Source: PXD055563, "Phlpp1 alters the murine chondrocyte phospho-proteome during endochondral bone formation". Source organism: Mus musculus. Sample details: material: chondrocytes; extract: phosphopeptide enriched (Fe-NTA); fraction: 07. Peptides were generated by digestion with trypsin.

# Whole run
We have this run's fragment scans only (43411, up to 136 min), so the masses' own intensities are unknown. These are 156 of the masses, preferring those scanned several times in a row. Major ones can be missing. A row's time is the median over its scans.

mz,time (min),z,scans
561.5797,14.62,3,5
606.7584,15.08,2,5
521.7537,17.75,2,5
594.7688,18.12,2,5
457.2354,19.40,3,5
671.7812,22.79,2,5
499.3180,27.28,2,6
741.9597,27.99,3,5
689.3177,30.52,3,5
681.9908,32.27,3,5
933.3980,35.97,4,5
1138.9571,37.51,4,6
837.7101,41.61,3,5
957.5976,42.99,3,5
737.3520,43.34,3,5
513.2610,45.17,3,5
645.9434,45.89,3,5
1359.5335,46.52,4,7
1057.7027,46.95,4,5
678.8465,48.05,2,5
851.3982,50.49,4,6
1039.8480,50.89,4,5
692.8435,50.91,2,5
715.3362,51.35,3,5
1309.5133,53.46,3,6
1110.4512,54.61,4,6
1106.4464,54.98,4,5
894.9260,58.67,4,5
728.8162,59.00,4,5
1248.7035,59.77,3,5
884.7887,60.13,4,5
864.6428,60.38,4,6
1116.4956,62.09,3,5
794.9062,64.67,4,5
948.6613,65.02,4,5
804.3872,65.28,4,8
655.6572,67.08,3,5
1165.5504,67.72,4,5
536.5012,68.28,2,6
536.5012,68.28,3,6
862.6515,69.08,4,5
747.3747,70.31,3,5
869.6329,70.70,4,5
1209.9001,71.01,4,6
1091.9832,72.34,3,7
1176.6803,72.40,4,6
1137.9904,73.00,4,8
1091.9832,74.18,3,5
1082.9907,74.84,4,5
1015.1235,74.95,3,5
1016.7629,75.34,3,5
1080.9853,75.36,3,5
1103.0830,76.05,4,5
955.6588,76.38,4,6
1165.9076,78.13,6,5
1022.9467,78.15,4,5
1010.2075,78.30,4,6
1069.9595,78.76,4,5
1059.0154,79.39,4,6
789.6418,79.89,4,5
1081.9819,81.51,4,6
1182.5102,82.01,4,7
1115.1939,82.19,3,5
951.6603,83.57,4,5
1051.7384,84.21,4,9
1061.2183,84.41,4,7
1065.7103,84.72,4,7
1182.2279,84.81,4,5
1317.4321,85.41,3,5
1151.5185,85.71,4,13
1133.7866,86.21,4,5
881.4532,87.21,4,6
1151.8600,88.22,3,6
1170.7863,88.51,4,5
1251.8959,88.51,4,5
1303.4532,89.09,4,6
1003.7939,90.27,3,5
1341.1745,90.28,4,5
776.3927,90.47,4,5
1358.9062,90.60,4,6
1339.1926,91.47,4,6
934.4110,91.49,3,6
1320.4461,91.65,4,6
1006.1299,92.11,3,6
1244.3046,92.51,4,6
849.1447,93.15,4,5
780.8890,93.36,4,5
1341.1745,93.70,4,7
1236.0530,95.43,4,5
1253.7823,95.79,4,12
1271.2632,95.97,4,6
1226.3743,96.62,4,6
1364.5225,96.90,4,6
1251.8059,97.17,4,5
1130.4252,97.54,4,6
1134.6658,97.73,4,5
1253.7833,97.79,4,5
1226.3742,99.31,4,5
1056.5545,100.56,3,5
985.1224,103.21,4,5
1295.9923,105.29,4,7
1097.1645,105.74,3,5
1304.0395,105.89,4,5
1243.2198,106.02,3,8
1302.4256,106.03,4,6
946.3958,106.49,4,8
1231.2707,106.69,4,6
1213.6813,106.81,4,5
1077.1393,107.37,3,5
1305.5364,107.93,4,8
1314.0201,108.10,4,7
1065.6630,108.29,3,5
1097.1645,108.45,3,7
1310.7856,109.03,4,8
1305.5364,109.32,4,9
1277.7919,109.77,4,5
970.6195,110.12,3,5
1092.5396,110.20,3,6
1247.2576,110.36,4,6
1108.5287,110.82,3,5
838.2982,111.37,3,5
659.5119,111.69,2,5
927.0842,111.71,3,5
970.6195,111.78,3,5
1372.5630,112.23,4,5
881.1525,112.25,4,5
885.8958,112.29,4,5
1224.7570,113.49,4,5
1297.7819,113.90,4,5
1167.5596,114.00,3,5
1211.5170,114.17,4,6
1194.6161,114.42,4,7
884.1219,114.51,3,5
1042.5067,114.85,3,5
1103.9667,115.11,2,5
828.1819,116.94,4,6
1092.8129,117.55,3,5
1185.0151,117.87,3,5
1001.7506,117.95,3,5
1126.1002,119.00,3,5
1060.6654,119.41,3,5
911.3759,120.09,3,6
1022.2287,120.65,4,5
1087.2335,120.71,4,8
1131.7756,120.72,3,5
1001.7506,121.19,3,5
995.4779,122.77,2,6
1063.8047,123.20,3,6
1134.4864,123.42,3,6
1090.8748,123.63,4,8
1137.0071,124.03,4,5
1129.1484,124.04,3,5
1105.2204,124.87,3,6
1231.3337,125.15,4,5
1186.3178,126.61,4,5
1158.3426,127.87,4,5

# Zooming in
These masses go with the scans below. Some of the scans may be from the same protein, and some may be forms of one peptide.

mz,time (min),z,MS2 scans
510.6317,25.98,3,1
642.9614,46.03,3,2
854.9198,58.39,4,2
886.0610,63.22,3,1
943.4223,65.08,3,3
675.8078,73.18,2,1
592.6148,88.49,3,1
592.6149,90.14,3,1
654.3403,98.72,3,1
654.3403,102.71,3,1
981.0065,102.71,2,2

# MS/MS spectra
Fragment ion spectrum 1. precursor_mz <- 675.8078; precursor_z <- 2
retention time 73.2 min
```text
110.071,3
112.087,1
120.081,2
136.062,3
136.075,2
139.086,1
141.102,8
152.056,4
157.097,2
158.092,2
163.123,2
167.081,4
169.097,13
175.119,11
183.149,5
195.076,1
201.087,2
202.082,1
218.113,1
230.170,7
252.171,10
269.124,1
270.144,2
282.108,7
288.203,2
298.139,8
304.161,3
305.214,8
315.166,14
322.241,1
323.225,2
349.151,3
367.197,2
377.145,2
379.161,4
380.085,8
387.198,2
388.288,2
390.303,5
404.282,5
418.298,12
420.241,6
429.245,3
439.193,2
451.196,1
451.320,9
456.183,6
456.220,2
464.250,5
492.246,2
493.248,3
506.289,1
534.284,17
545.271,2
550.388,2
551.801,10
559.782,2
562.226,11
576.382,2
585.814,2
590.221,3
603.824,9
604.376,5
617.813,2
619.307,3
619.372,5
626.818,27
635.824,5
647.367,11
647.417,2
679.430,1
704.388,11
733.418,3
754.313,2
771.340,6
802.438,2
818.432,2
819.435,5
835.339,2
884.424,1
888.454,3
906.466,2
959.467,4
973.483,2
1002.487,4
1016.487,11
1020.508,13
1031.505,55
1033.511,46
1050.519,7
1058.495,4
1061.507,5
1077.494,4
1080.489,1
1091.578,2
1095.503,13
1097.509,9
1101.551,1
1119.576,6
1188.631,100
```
Best hit: [TMTpro]-LWES[Phospho]M[Oxidation]ER, 90%
Source protein: Pleckstrin homology-like domain family B member 1 (Phldb1, Q6PDH0)
Ion assignments:
| m/z | ion |
|---|---|
| 112.087 | R-17 immonium |
| 158.092 | y(1)-17 |
| 175.119 | y(1) |
| 304.161 | y(2) |
| 305.214 | tag ion |
| 387.198 | y(3)-64 |
| 390.303 | a(1) |
| 418.298 | b(1) |
| 451.196 | y(3) |
| 576.382 | a(2) |
| 604.376 | b(2) |
| 626.818 | parent-98^2 |
| 733.418 | b(3) |
| 802.438 | b(4)-98 |
| 835.339 | y(6)-98 |

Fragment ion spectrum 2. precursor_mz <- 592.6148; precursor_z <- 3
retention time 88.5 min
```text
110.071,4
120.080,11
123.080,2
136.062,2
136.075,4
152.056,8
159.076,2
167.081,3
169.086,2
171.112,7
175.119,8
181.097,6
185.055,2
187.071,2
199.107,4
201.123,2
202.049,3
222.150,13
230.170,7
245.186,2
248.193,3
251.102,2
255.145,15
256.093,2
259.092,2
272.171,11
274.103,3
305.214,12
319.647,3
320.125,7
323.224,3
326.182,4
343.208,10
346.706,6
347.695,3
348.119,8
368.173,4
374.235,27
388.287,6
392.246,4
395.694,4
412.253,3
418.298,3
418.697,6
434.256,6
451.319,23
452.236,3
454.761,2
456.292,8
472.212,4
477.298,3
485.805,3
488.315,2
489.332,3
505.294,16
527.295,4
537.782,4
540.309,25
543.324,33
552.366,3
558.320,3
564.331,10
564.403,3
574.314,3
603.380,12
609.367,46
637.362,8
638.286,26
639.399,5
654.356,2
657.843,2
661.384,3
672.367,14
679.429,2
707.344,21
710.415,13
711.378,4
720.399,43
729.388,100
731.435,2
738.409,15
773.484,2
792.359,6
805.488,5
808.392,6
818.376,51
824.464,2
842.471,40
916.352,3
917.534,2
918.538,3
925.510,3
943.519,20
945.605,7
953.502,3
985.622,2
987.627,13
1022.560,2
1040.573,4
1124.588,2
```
Best hit: [TMTpro]-S[Phospho]PS[Phospho]PTLGESLAPR, 99%
Source protein: Pleckstrin homology-like domain family B member 1 (Phldb1, Q6PDH0)
Ion assignments:
| m/z | ion |
|---|---|
| 175.119 | y(1) |
| 255.145 | y(2)-17 |
| 256.093 | int. GES-18 |
| 272.171 | y(2) |
| 274.103 | int. GES |
| 305.214 | tag ion |
| 326.182 | y(3)-17 |
| 343.208 | y(3) |
| 456.292 | y(4) |
| 472.212 | b(1) |
| 543.324 | y(5) |
| 638.286 | b(3)-98 |
| 654.356 | y(6)-18 |
| 672.367 | y(6) |
| 711.378 | y(7)-18 |
| 729.388 | y(7) |
| 824.464 | y(8)-18 |
| 842.471 | y(8) |
| 916.352 | b(5)-18 |
| 925.510 | y(9)-18 |
| 943.519 | y(9) |
| 1022.560 | y(10)-18 |
| 1040.573 | y(10) |

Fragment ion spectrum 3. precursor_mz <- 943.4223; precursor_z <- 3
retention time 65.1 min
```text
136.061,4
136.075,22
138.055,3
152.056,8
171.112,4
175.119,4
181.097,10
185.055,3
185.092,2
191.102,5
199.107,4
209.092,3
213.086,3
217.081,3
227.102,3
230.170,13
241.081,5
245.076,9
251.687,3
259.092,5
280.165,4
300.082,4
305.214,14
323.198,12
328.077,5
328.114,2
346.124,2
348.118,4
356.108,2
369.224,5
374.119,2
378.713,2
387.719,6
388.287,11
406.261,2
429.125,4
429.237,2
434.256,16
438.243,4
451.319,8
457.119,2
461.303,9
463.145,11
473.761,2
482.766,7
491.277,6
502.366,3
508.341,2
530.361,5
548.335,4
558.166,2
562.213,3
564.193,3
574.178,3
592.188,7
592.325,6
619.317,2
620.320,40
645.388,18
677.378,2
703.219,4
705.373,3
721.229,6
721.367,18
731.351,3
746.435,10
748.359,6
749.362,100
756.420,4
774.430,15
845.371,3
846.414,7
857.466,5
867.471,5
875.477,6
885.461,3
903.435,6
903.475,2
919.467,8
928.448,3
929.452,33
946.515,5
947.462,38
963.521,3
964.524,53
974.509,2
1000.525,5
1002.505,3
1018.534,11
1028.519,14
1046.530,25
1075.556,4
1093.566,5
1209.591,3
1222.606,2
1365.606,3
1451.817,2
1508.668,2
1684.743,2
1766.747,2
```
Best hit: [TMTpro]-EGEEPTVYS[Phospho]DDEEPK[TMTpro]DETA, 99%
Source protein: Membrane-associated progesterone receptor component 1 (Pgrmc1, O55022)
Ion assignments:
| m/z | ion |
|---|---|
| 136.075 | Y immonium |
| 171.112 | int. PT-28 |
| 181.097 | int. PT-18 |
| 191.102 | y(2) |
| 199.107 | int. PT |
| 209.092 | int. EP-18 |
| 217.081 | int. DE-28 |
| 227.102 | int. EP |
| 241.081 | int. EE-18 |
| 245.076 | int. DE |
| 259.092 | int. EE |
| 305.214 | tag ion |
| 328.114 | int. DET-18 |
| 346.124 | int. DET |
| 356.108 | int. DEE-18 |
| 374.119 | int. DEE |
| 406.261 | a(1) |
| 434.256 | b(1) |
| 473.761 | y(6)-18^2 |
| 482.766 | y(6)^2 |
| 491.277 | b(2) |
| 502.366 | int. PK[TMTpro]-28 |
| 530.361 | int. PK[TMTpro] |
| 548.335 | int. K[TMTpro]D |
| 592.325 | a(3) |
| 620.320 | b(3) |
| 645.388 | int. PK[TMTpro]D |
| 677.378 | int. K[TMTpro]DE |
| 721.367 | a(4) |
| 731.351 | b(4)-18 |
| 749.362 | b(4) |
| 774.430 | int. EPK[TMTpro]D |
| 846.414 | b(5) |
| 867.471 | y(5) |
| 875.477 | int. PK[TMTpro]DET |
| 919.467 | a(6) |
| 929.452 | b(6)-18 |
| 946.515 | y(6)-18 |
| 947.462 | b(6) |
| 964.524 | y(6) |
| 1018.534 | a(7) |
| 1028.519 | b(7)-18 |
| 1046.530 | b(7) |
| 1075.556 | y(7)-18 |
| 1093.566 | y(7) |
| 1209.591 | b(8) |
| 1222.606 | y(8) |
| 1508.668 | b(11)-98 |
| 1684.743 | y(12)-98 |
| 1766.747 | b(13)-98 |

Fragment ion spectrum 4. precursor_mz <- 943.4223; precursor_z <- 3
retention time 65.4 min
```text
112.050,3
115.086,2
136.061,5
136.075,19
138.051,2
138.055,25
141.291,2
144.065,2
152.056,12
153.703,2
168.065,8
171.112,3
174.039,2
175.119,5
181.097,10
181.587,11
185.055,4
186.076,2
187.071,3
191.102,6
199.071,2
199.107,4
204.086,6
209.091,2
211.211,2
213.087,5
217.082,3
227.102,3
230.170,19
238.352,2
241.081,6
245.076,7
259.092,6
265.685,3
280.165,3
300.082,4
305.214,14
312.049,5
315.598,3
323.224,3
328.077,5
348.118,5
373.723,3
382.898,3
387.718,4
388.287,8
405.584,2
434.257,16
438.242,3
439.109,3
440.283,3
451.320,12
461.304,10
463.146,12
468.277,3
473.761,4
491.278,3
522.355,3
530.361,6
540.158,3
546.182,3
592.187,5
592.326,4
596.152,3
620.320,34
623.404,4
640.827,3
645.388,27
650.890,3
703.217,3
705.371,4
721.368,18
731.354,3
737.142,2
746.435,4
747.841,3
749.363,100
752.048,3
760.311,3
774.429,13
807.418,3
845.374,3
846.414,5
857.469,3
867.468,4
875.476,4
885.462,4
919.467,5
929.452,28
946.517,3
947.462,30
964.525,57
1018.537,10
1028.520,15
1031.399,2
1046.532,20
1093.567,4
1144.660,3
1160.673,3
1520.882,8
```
The same precursor as scan 3 and at about the same time. The peaks in common include scan 3's b(4), b(5), b(6), b(7), y(2), y(5), y(6) and y(7).
Best hit: [TMTpro]-EGEEPTVYS[Phospho]DDEEPK[TMTpro]DETA, 85%; else [TMTpro]-EGEEPTVY[Phospho]SDDEEPK[TMTpro]DETA, 15%
Source protein: Membrane-associated progesterone receptor component 1 (Pgrmc1, O55022)
Ion assignments under the best match:
| m/z | ion |
|---|---|
| 136.075 | Y immonium |
| 171.112 | int. PT-28 |
| 181.097 | int. PT-18 |
| 187.071 | int. GE |
| 191.102 | y(2) |
| 199.107 | int. PT |
| 209.091 | int. EP-18 |
| 217.082 | int. DE-28 |
| 227.102 | int. EP |
| 241.081 | int. EE-18 |
| 245.076 | int. DE |
| 259.092 | int. EE |
| 305.214 | tag ion |
| 434.257 | b(1) |
| 473.761 | y(6)-18^2 |
| 491.278 | b(2) |
| 530.361 | int. PK[TMTpro] |
| 592.326 | a(3) |
| 620.320 | b(3) |
| 645.388 | int. PK[TMTpro]D |
| 721.368 | a(4) |
| 731.354 | b(4)-18 |
| 749.363 | b(4) |
| 774.429 | int. EPK[TMTpro]D |
| 846.414 | b(5) |
| 867.468 | y(5) |
| 875.476 | int. PK[TMTpro]DET |
| 919.467 | a(6) |
| 929.452 | b(6)-18 |
| 946.517 | y(6)-18 |
| 947.462 | b(6) |
| 964.525 | y(6) |
| 1018.537 | a(7) |
| 1028.520 | b(7)-18 |
| 1046.532 | b(7) |
| 1093.567 | y(7) |

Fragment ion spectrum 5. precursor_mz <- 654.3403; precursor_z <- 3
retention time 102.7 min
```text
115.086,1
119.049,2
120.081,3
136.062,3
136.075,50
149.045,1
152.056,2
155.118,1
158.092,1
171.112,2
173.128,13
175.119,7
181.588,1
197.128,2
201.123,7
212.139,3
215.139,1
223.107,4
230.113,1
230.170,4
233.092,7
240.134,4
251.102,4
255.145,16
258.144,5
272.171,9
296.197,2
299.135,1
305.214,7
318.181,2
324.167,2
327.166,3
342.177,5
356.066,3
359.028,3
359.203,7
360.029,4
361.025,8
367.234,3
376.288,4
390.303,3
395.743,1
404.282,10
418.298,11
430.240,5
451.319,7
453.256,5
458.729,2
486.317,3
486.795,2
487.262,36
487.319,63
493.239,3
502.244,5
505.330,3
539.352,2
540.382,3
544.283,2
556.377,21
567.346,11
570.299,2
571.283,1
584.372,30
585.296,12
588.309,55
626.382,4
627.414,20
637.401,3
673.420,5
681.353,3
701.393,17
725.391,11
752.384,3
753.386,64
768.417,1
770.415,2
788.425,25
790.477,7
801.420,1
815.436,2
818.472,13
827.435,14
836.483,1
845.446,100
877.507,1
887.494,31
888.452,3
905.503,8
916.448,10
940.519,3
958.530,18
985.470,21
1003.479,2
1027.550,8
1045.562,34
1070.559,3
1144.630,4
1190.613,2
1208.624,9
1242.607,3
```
Best hit: [TMTpro]-LS[Phospho]PAYSLGSLTGASPR, 99%
Source protein: Pleckstrin homology-like domain family B member 1 (Phldb1, Q6PDH0)
Ion assignments:
| m/z | ion |
|---|---|
| 136.075 | Y immonium |
| 158.092 | y(1)-17 |
| 171.112 | int. LG |
| 173.128 | int. SL-28 |
| 175.119 | y(1) |
| 197.128 | int. LT-18 |
| 201.123 | int. SL |
| 215.139 | int. LT |
| 223.107 | int. YS-28 |
| 230.113 | int. TGA |
| 233.092 | int. YS-18 |
| 240.134 | int. SLG-18 |
| 251.102 | int. YS |
| 255.145 | y(2)-17 |
| 258.144 | int. SLG |
| 272.171 | y(2) |
| 305.214 | tag ion |
| 342.177 | y(3)-17 |
| 359.203 | y(3) |
| 390.303 | a(1) |
| 418.298 | b(1) |
| 430.240 | y(4) |
| 487.262 | y(5) |
| 487.319 | b(2)-98 |
| 570.299 | y(6)-18 |
| 571.283 | y(6)-17 |
| 584.372 | b(3)-98 |
| 585.296 | b(2) |
| 588.309 | y(6) |
| 701.393 | y(7) |
| 725.391 | a(4) |
| 753.386 | b(4) |
| 770.415 | y(8)-18 |
| 788.425 | y(8) |
| 818.472 | b(5)-98 |
| 827.435 | y(9)-18 |
| 845.446 | y(9) |
| 888.452 | a(5) |
| 905.503 | b(6)-98 |
| 916.448 | b(5) |
| 940.519 | y(10)-18 |
| 958.530 | y(10) |
| 985.470 | b(6)-18 |
| 1003.479 | b(6) |
| 1027.550 | y(11)-18 |
| 1045.562 | y(11) |
| 1190.613 | y(12)-18 |
| 1208.624 | y(12) |
| 1242.607 | b(9)-18 |

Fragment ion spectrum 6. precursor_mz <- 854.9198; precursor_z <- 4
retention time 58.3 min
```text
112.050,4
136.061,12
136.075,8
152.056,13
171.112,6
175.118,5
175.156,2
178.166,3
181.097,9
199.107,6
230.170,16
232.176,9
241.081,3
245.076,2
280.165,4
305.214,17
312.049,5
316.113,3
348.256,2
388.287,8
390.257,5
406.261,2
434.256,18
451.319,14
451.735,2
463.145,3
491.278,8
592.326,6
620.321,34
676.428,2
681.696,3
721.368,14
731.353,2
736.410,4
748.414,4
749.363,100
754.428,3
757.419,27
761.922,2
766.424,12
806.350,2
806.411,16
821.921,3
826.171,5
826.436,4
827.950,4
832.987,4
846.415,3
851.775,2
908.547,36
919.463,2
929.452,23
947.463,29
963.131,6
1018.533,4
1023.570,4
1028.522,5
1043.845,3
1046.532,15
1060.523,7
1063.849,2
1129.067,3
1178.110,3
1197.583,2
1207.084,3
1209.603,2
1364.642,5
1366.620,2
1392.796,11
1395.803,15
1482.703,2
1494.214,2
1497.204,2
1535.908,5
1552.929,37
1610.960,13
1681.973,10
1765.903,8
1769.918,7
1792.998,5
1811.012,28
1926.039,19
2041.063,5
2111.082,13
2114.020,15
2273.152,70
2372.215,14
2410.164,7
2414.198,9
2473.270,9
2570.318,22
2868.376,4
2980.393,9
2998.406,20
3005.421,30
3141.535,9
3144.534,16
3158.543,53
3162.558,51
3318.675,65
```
Relative to scan 3, the neutral mass is about 588.41 Da heavier. Shared peaks include that scan's b(1), b(2), b(3), b(4), b(5), b(6), b(7) and b(8). Moved by the same mass: that scan's y(6) to 1552.929 (y(8) here), y(7) to 1681.973 (y(9) here), y(8) to 1811.012 (y(10) here).
Best hit: [TMTpro]-EGEEPTVYS[Phospho]DDEEPK[TMTpro]DETARK[TMTpro], 99%
Source protein: Membrane-associated progesterone receptor component 1 (Pgrmc1, O55022)
Ion assignments:
| m/z | ion |
|---|---|
| 136.075 | Y immonium |
| 171.112 | int. PT-28 |
| 181.097 | int. PT-18 |
| 199.107 | int. PT |
| 245.076 | int. DE |
| 305.214 | tag ion |
| 316.113 | int. GEE |
| 390.257 | y(4)^2 |
| 406.261 | a(1) |
| 434.256 | b(1) |
| 451.319 | y(1) |
| 491.278 | b(2) |
| 592.326 | a(3) |
| 620.321 | b(3) |
| 721.368 | a(4) |
| 731.353 | b(4)-18 |
| 749.363 | b(4) |
| 846.415 | b(5) |
| 908.547 | y(5) |
| 919.463 | a(6) |
| 929.452 | b(6)-18 |
| 947.463 | b(6) |
| 1018.533 | a(7) |
| 1023.570 | y(6) |
| 1028.522 | b(7)-18 |
| 1046.532 | b(7) |
| 1209.603 | b(8) |
| 1535.908 | y(8)-17 |
| 1552.929 | y(8) |
| 1681.973 | y(9) |
| 1792.998 | y(10)-18 |
| 1811.012 | y(10) |
| 1926.039 | y(11) |
| 2041.063 | y(12) |
| 2273.152 | y(14)-98 |
| 2372.215 | y(15)-98 |
| 2473.270 | y(16)-98 |
| 2570.318 | y(17)-98 |
| 2868.376 | b(20)-98 |

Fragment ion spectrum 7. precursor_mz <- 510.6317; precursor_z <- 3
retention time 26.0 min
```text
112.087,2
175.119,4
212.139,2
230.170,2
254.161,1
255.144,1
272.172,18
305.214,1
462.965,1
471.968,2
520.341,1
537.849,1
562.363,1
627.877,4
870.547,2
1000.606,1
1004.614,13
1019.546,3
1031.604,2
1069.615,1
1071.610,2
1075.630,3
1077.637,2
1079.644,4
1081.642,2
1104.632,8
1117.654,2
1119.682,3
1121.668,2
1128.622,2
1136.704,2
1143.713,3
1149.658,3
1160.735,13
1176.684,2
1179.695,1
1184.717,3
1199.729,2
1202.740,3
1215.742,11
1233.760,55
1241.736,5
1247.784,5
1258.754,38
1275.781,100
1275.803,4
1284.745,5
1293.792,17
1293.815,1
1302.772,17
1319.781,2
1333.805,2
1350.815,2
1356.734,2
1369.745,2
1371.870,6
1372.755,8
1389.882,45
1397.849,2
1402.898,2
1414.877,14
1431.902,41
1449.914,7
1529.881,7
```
Best hit: [TMTpro]-TRPK[TMTpro]S[Phospho]PR, 90%
Source protein: U2 snRNP-associated SURP motif-containing protein (U2surp, Q6NV83)
Ion assignments:
| m/z | ion |
|---|---|
| 112.087 | R-17 immonium |
| 175.119 | y(1) |
| 254.161 | y(2)-18 |
| 255.144 | y(2)-17 |
| 272.172 | y(2) |
| 305.214 | tag ion |
| 537.849 | b(4)-17^2 |
| 562.363 | b(2) |
| 870.547 | y(5)-98 |
| 1160.735 | b(5)-98 |
| 1529.881 | parent |

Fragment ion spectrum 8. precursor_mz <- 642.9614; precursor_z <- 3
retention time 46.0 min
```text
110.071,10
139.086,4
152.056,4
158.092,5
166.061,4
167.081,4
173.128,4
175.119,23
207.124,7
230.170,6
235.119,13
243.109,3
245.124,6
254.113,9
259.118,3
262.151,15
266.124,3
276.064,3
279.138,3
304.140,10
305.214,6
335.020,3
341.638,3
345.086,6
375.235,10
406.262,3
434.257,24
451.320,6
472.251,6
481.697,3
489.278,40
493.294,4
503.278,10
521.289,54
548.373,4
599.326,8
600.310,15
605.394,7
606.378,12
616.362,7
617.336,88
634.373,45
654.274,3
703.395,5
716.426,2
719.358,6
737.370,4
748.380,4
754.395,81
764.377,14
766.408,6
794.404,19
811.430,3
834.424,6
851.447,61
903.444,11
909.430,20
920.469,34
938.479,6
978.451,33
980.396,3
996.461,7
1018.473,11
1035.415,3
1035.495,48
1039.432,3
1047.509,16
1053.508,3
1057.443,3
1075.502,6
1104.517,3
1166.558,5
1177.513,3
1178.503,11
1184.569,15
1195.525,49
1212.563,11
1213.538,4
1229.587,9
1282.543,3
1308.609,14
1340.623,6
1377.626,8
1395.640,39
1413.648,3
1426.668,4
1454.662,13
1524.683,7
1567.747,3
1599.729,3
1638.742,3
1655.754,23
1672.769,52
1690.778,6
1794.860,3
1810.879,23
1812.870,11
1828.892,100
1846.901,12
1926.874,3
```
Best hit: [TMTpro]-ESLC[Carbamidomethyl]DS[Phospho]PHQNLSR, 99%
Source protein: U2 snRNP-associated SURP motif-containing protein (U2surp, Q6NV83)
Ion assignments:
| m/z | ion |
|---|---|
| 110.071 | H immonium |
| 158.092 | y(1)-17 |
| 175.119 | y(1) |
| 207.124 | int. PH-28 |
| 235.119 | int. PH |
| 243.109 | int. QN |
| 245.124 | y(2)-17 |
| 262.151 | y(2) |
| 266.124 | int. HQ |
| 276.064 | int. C[Carbamidomethyl]D |
| 305.214 | tag ion |
| 375.235 | y(3) |
| 406.262 | a(1) |
| 434.257 | b(1) |
| 472.251 | y(4)-17 |
| 489.278 | y(4) |
| 493.294 | a(2) |
| 503.278 | b(2)-18 |
| 521.289 | b(2) |
| 599.326 | y(5)-18 |
| 600.310 | y(5)-17 |
| 606.378 | a(3) |
| 616.362 | b(3)-18 |
| 617.336 | y(5) |
| 634.373 | b(3) |
| 737.370 | y(6)-17 |
| 754.395 | y(6) |
| 766.408 | a(4) |
| 794.404 | b(4) |
| 834.424 | y(7)-17 |
| 851.447 | y(7) |
| 909.430 | b(5) |
| 920.469 | y(8)-98 |
| 978.451 | b(6)-98 |
| 1035.495 | y(9)-98 |
| 1075.502 | b(7)-98 |
| 1195.525 | y(10)-98 |
| 1212.563 | b(8)-98 |
| 1308.609 | y(11)-98 |
| 1340.623 | b(9)-98 |
| 1395.640 | y(12)-98 |
| 1454.662 | b(10)-98 |
| 1567.747 | b(11)-98 |
| 1926.874 | parent |

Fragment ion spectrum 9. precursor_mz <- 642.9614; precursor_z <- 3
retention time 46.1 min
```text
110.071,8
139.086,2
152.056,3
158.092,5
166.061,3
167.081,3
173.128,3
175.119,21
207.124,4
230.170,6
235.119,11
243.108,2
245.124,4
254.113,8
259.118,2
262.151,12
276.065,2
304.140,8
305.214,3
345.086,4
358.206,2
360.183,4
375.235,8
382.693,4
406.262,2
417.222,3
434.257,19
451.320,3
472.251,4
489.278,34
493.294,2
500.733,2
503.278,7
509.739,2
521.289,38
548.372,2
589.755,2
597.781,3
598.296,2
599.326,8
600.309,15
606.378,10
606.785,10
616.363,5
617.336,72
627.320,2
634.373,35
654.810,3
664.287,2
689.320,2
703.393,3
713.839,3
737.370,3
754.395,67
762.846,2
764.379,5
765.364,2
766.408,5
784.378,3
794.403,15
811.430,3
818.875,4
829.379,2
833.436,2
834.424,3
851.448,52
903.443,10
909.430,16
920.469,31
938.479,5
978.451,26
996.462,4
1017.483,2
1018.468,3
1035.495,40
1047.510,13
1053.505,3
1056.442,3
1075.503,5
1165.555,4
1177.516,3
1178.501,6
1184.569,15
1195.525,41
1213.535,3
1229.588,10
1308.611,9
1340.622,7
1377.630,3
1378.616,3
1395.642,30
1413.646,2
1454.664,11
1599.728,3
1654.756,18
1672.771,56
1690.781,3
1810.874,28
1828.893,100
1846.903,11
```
Same precursor as scan 8 and at about the same time. The peaks in common include that scan's b(5), y(1), y(2), y(3), y(4), y(5), y(6) and y(7).
Best hit: [TMTpro]-ESLC[Carbamidomethyl]DS[Phospho]PHQNLSR, 99%
Source protein: U2 snRNP-associated SURP motif-containing protein (U2surp, Q6NV83)
Ion assignments:
| m/z | ion |
|---|---|
| 110.071 | H immonium |
| 158.092 | y(1)-17 |
| 175.119 | y(1) |
| 207.124 | int. PH-28 |
| 235.119 | int. PH |
| 243.108 | int. QN |
| 245.124 | y(2)-17 |
| 262.151 | y(2) |
| 276.065 | int. C[Carbamidomethyl]D |
| 305.214 | tag ion |
| 358.206 | y(3)-17 |
| 375.235 | y(3) |
| 406.262 | a(1) |
| 417.222 | y(7)-18^2 |
| 434.257 | b(1) |
| 472.251 | y(4)-17 |
| 489.278 | y(4) |
| 493.294 | a(2) |
| 503.278 | b(2)-18 |
| 521.289 | b(2) |
| 599.326 | y(5)-18 |
| 600.309 | y(5)-17 |
| 606.378 | a(3) |
| 606.785 | b(8)-98^2 |
| 616.363 | b(3)-18 |
| 617.336 | y(5) |
| 634.373 | b(3) |
| 654.810 | y(11)-98^2 |
| 737.370 | y(6)-17 |
| 754.395 | y(6) |
| 766.408 | a(4) |
| 784.378 | b(11)-98^2 |
| 794.403 | b(4) |
| 833.436 | y(7)-18 |
| 834.424 | y(7)-17 |
| 851.448 | y(7) |
| 909.430 | b(5) |
| 920.469 | y(8)-98 |
| 978.451 | b(6)-98 |
| 1035.495 | y(9)-98 |
| 1075.503 | b(7)-98 |
| 1195.525 | y(10)-98 |
| 1308.611 | y(11)-98 |
| 1340.622 | b(9)-98 |
| 1395.642 | y(12)-98 |
| 1454.664 | b(10)-98 |

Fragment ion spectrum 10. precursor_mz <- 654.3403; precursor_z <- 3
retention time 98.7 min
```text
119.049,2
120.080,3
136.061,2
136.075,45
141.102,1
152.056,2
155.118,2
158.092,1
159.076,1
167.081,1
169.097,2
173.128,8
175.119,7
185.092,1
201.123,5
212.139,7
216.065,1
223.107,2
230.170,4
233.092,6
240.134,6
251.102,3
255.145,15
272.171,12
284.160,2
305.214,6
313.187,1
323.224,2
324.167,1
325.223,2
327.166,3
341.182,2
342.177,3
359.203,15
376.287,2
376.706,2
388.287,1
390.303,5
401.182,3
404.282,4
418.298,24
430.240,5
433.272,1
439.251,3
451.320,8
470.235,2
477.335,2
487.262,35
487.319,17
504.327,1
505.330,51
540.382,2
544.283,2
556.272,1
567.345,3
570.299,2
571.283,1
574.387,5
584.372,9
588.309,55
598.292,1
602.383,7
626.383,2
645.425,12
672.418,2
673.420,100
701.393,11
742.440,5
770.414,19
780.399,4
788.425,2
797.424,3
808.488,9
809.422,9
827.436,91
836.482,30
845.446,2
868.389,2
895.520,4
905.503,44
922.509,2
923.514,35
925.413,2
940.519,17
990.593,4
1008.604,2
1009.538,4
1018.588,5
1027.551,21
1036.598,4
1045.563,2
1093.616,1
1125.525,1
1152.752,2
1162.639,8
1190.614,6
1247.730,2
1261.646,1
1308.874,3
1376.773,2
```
The same precursor as scan 5, but 4 min earlier. A modification may sit on another residue here, which would move the fragments between the two sites. Recurring here: that scan's b(1), y(1), y(2), y(3), y(4), y(5), y(6) and y(7).
Best hit: [TMTpro]-LSPAYSLGS[Phospho]LTGASPR, 99%
Source protein: Pleckstrin homology-like domain family B member 1 (Phldb1, Q6PDH0)
Ion assignments:
| m/z | ion |
|---|---|
| 136.075 | Y immonium |
| 141.102 | int. PA-28 |
| 158.092 | y(1)-17 |
| 159.076 | int. TG |
| 167.081 | int. SP-18 |
| 169.097 | int. PA |
| 173.128 | int. SL-28 |
| 175.119 | y(1) |
| 185.092 | int. SP |
| 201.123 | int. SL |
| 223.107 | int. YS-28 |
| 233.092 | int. YS-18 |
| 251.102 | int. YS |
| 255.145 | y(2)-17 |
| 272.171 | y(2) |
| 305.214 | tag ion |
| 342.177 | y(3)-17 |
| 359.203 | y(3) |
| 390.303 | a(1) |
| 418.298 | b(1) |
| 430.240 | y(4) |
| 470.235 | y(5)-17 |
| 477.335 | a(2) |
| 487.262 | y(5) |
| 487.319 | b(2)-18 |
| 505.330 | b(2) |
| 570.299 | y(6)-18 |
| 571.283 | y(6)-17 |
| 574.387 | a(3) |
| 584.372 | b(3)-18 |
| 588.309 | y(6) |
| 602.383 | b(3) |
| 645.425 | a(4) |
| 673.420 | b(4) |
| 701.393 | y(7) |
| 770.414 | y(8)-98 |
| 808.488 | a(5) |
| 827.436 | y(9)-98 |
| 836.482 | b(5) |
| 868.389 | y(8) |
| 895.520 | a(6) |
| 905.503 | b(6)-18 |
| 923.514 | b(6) |
| 925.413 | y(9) |
| 940.519 | y(10)-98 |
| 1008.604 | a(7) |
| 1018.588 | b(7)-18 |
| 1027.551 | y(11)-98 |
| 1036.598 | b(7) |
| 1093.616 | b(8) |
| 1125.525 | y(11) |
| 1162.639 | b(9)-98 |
| 1190.614 | y(12)-98 |
| 1261.646 | y(13)-98 |
| 1376.773 | b(11)-98 |

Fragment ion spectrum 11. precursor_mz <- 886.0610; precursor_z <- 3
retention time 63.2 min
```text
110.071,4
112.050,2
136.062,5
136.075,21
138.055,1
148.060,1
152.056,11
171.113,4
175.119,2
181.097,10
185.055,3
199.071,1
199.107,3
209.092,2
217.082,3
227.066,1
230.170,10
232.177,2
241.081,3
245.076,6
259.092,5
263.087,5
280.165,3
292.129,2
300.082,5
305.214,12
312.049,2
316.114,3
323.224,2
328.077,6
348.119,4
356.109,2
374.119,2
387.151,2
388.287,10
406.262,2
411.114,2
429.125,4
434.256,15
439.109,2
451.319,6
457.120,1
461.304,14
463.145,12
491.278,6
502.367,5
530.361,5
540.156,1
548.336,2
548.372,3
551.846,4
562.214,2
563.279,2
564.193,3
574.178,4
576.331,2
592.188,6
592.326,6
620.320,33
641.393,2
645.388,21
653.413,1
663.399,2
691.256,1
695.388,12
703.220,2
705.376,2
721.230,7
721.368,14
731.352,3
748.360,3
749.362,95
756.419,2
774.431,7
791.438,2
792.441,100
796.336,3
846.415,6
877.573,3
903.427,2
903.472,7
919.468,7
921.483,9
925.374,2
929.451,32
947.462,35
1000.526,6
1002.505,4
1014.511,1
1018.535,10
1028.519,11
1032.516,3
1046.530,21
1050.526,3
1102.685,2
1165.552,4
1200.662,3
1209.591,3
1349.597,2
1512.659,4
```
Compared with scan 3, the neutral mass is about 172.08 Da lighter. The peaks in common include that scan's b(1), b(2), b(3), b(4), b(5), b(6), b(7) and b(8). Moved by the same mass: scan 3's y(5) to 695.388 (y(3) here), y(6) to 792.441 (y(4) here), y(7) to 921.483 (y(5) here), y(8) to 1050.526 (y(6) here).
Best hit: [TMTpro]-EGEEPTVYS[Phospho]DDEEPK[TMTpro]DE, 99%
Source protein: Membrane-associated progesterone receptor component 1 (Pgrmc1, O55022)
Ion assignments:
| m/z | ion |
|---|---|
| 136.075 | Y immonium |
| 148.060 | y(1) |
| 171.113 | int. PT-28 |
| 181.097 | int. PT-18 |
| 199.107 | int. PT |
| 241.081 | int. EE-18 |
| 245.076 | y(2)-18 |
| 259.092 | int. EE |
| 263.087 | y(2) |
| 305.214 | tag ion |
| 316.114 | int. GEE |
| 356.109 | int. DEE-18 |
| 374.119 | int. DEE |
| 406.262 | a(1) |
| 434.256 | b(1) |
| 491.278 | b(2) |
| 502.367 | int. PK[TMTpro]-28 |
| 530.361 | int. PK[TMTpro] |
| 548.336 | int. K[TMTpro]D |
| 592.326 | a(3) |
| 620.320 | b(3) |
| 645.388 | int. PK[TMTpro]D |
| 695.388 | y(3) |
| 721.368 | a(4) |
| 731.352 | b(4)-18 |
| 749.362 | b(4) |
| 774.431 | y(4)-18 |
| 792.441 | y(4) |
| 846.415 | b(5) |
| 903.472 | y(5)-18 |
| 919.468 | a(6) |
| 921.483 | y(5) |
| 929.451 | b(6)-18 |
| 947.462 | b(6) |
| 1018.535 | a(7) |
| 1028.519 | b(7)-18 |
| 1032.516 | y(6)-18 |
| 1046.530 | b(7) |
| 1050.526 | y(6) |
| 1165.552 | y(7) |
| 1209.591 | b(8) |
| 1349.597 | y(9)-98 |
| 1512.659 | y(10)-98 |

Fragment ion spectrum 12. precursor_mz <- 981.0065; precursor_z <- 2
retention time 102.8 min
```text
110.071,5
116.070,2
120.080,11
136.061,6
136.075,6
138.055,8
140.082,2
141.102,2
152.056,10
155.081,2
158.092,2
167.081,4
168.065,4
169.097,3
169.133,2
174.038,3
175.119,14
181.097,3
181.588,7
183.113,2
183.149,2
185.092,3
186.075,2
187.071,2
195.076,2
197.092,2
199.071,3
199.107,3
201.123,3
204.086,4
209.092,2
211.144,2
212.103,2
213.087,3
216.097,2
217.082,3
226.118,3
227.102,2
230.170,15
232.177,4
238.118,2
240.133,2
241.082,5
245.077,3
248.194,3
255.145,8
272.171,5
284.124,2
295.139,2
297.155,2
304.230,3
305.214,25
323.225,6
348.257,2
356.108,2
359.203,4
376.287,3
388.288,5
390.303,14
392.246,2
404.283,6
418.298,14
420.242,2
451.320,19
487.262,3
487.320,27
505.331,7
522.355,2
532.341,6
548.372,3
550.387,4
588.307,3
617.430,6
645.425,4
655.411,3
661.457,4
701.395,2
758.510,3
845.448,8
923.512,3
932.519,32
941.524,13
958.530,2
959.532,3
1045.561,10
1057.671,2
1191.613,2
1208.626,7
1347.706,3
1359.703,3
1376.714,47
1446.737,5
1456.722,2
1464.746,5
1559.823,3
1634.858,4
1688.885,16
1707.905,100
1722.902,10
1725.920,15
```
The same neutral mass as scan 5, at another charge and at about the same time. The peaks in common include that scan's y(3), y(5), y(6), y(7), y(9), y(10), y(11) and y(12).
Best hit: [TMTpro]-LS[Phospho]PAYSLGSLTGASPR, 99%
Source protein: Pleckstrin homology-like domain family B member 1 (Phldb1, Q6PDH0)
Ion assignments:
| m/z | ion |
|---|---|
| 136.075 | Y immonium |
| 158.092 | y(1)-17 |
| 175.119 | y(1) |
| 216.097 | int. GAS |
| 255.145 | y(2)-17 |
| 272.171 | y(2) |
| 305.214 | tag ion |
| 359.203 | y(3) |
| 390.303 | a(1) |
| 418.298 | b(1) |
| 487.262 | y(5) |
| 487.320 | b(2)-98 |
| 588.307 | y(6) |
| 655.411 | b(4)-98 |
| 701.395 | y(7) |
| 845.448 | y(9) |
| 958.530 | y(10) |
| 1045.561 | y(11) |
| 1208.626 | y(12) |
| 1376.714 | y(14) |

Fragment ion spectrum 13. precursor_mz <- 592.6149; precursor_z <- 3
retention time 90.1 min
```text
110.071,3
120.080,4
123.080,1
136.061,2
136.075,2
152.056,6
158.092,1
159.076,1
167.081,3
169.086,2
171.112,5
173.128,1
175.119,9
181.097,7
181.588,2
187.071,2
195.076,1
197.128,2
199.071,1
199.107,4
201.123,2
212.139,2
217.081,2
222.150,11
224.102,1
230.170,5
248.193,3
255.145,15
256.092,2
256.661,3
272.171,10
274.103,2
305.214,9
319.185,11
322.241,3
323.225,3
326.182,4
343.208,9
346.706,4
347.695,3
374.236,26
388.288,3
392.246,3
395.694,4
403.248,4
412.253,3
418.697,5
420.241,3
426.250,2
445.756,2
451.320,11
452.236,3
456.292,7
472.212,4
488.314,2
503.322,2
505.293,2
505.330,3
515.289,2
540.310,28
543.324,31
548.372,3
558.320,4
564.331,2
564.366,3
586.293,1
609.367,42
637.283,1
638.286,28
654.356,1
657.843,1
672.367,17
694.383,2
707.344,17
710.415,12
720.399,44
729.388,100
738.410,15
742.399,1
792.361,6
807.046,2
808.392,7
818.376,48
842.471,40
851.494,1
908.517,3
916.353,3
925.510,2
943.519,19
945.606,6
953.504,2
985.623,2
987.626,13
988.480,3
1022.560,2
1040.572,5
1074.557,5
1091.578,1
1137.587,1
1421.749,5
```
Same precursor as scan 2, but 2 min later. Shared peaks include scan 2's y(3), y(4), y(5), y(6), y(7), y(8), y(9) and y(10).
Best hit: [TMTpro]-S[Phospho]PS[Phospho]PTLGESLAPR, 99%
Source protein: Pleckstrin homology-like domain family B member 1 (Phldb1, Q6PDH0)
Ion assignments:
| m/z | ion |
|---|---|
| 158.092 | y(1)-17 |
| 175.119 | y(1) |
| 255.145 | y(2)-17 |
| 256.092 | int. GES-18 |
| 272.171 | y(2) |
| 274.103 | int. GES |
| 305.214 | tag ion |
| 326.182 | y(3)-17 |
| 343.208 | y(3) |
| 456.292 | y(4) |
| 472.212 | b(1) |
| 543.324 | y(5) |
| 638.286 | b(3)-98 |
| 654.356 | y(6)-18 |
| 672.367 | y(6) |
| 729.388 | y(7) |
| 842.471 | y(8) |
| 916.353 | b(5)-18 |
| 925.510 | y(9)-18 |
| 943.519 | y(9) |
| 1022.560 | y(10)-18 |
| 1040.572 | y(10) |

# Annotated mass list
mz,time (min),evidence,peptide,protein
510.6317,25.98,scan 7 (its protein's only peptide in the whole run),[TMTpro]-TRPK[TMTpro]S[Phospho]PR,U2surp (rests on one peptide)
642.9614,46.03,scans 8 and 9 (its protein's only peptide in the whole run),[TMTpro]-ESLC[Carbamidomethyl]DS[Phospho]PHQNLSR,U2surp (rests on one peptide)
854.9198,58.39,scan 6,[TMTpro]-EGEEPTVYS[Phospho]DDEEPK[TMTpro]DETARK[TMTpro],Pgrmc1
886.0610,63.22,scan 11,[TMTpro]-EGEEPTVYS[Phospho]DDEEPK[TMTpro]DE,Pgrmc1
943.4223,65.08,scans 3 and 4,[TMTpro]-EGEEPTVYS[Phospho]DDEEPK[TMTpro]DETA,Pgrmc1
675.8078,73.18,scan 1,[TMTpro]-LWES[Phospho]M[Oxidation]ER,Phldb1
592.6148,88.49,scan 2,[TMTpro]-S[Phospho]PS[Phospho]PTLGESLAPR,Phldb1
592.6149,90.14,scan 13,[TMTpro]-S[Phospho]PS[Phospho]PTLGESLAPR,Phldb1
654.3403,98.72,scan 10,[TMTpro]-LSPAYSLGS[Phospho]LTGASPR,Phldb1
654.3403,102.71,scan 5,[TMTpro]-LS[Phospho]PAYSLGSLTGASPR,Phldb1
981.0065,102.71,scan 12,[TMTpro]-LS[Phospho]PAYSLGSLTGASPR,Phldb1

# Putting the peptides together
- Scans 1, 2, 5, 10, 12 and 13: 3 peptides of Pleckstrin homology-like domain family B member 1 (Phldb1, Q6PDH0). These scans cover residues 520-532, 540-555 and 680-686 of its 1371 residues.
- Scans 3, 4, 6 and 11: 3 peptides of Membrane-associated progesterone receptor component 1 (Pgrmc1, O55022). These scans cover residues 173-193 of its 195 residues.
- Scans 7, 8 and 9: 2 peptides of U2 snRNP-associated SURP motif-containing protein (U2surp, Q6NV83). These scans cover residues 45-51 and 62-74 of its 1029 residues.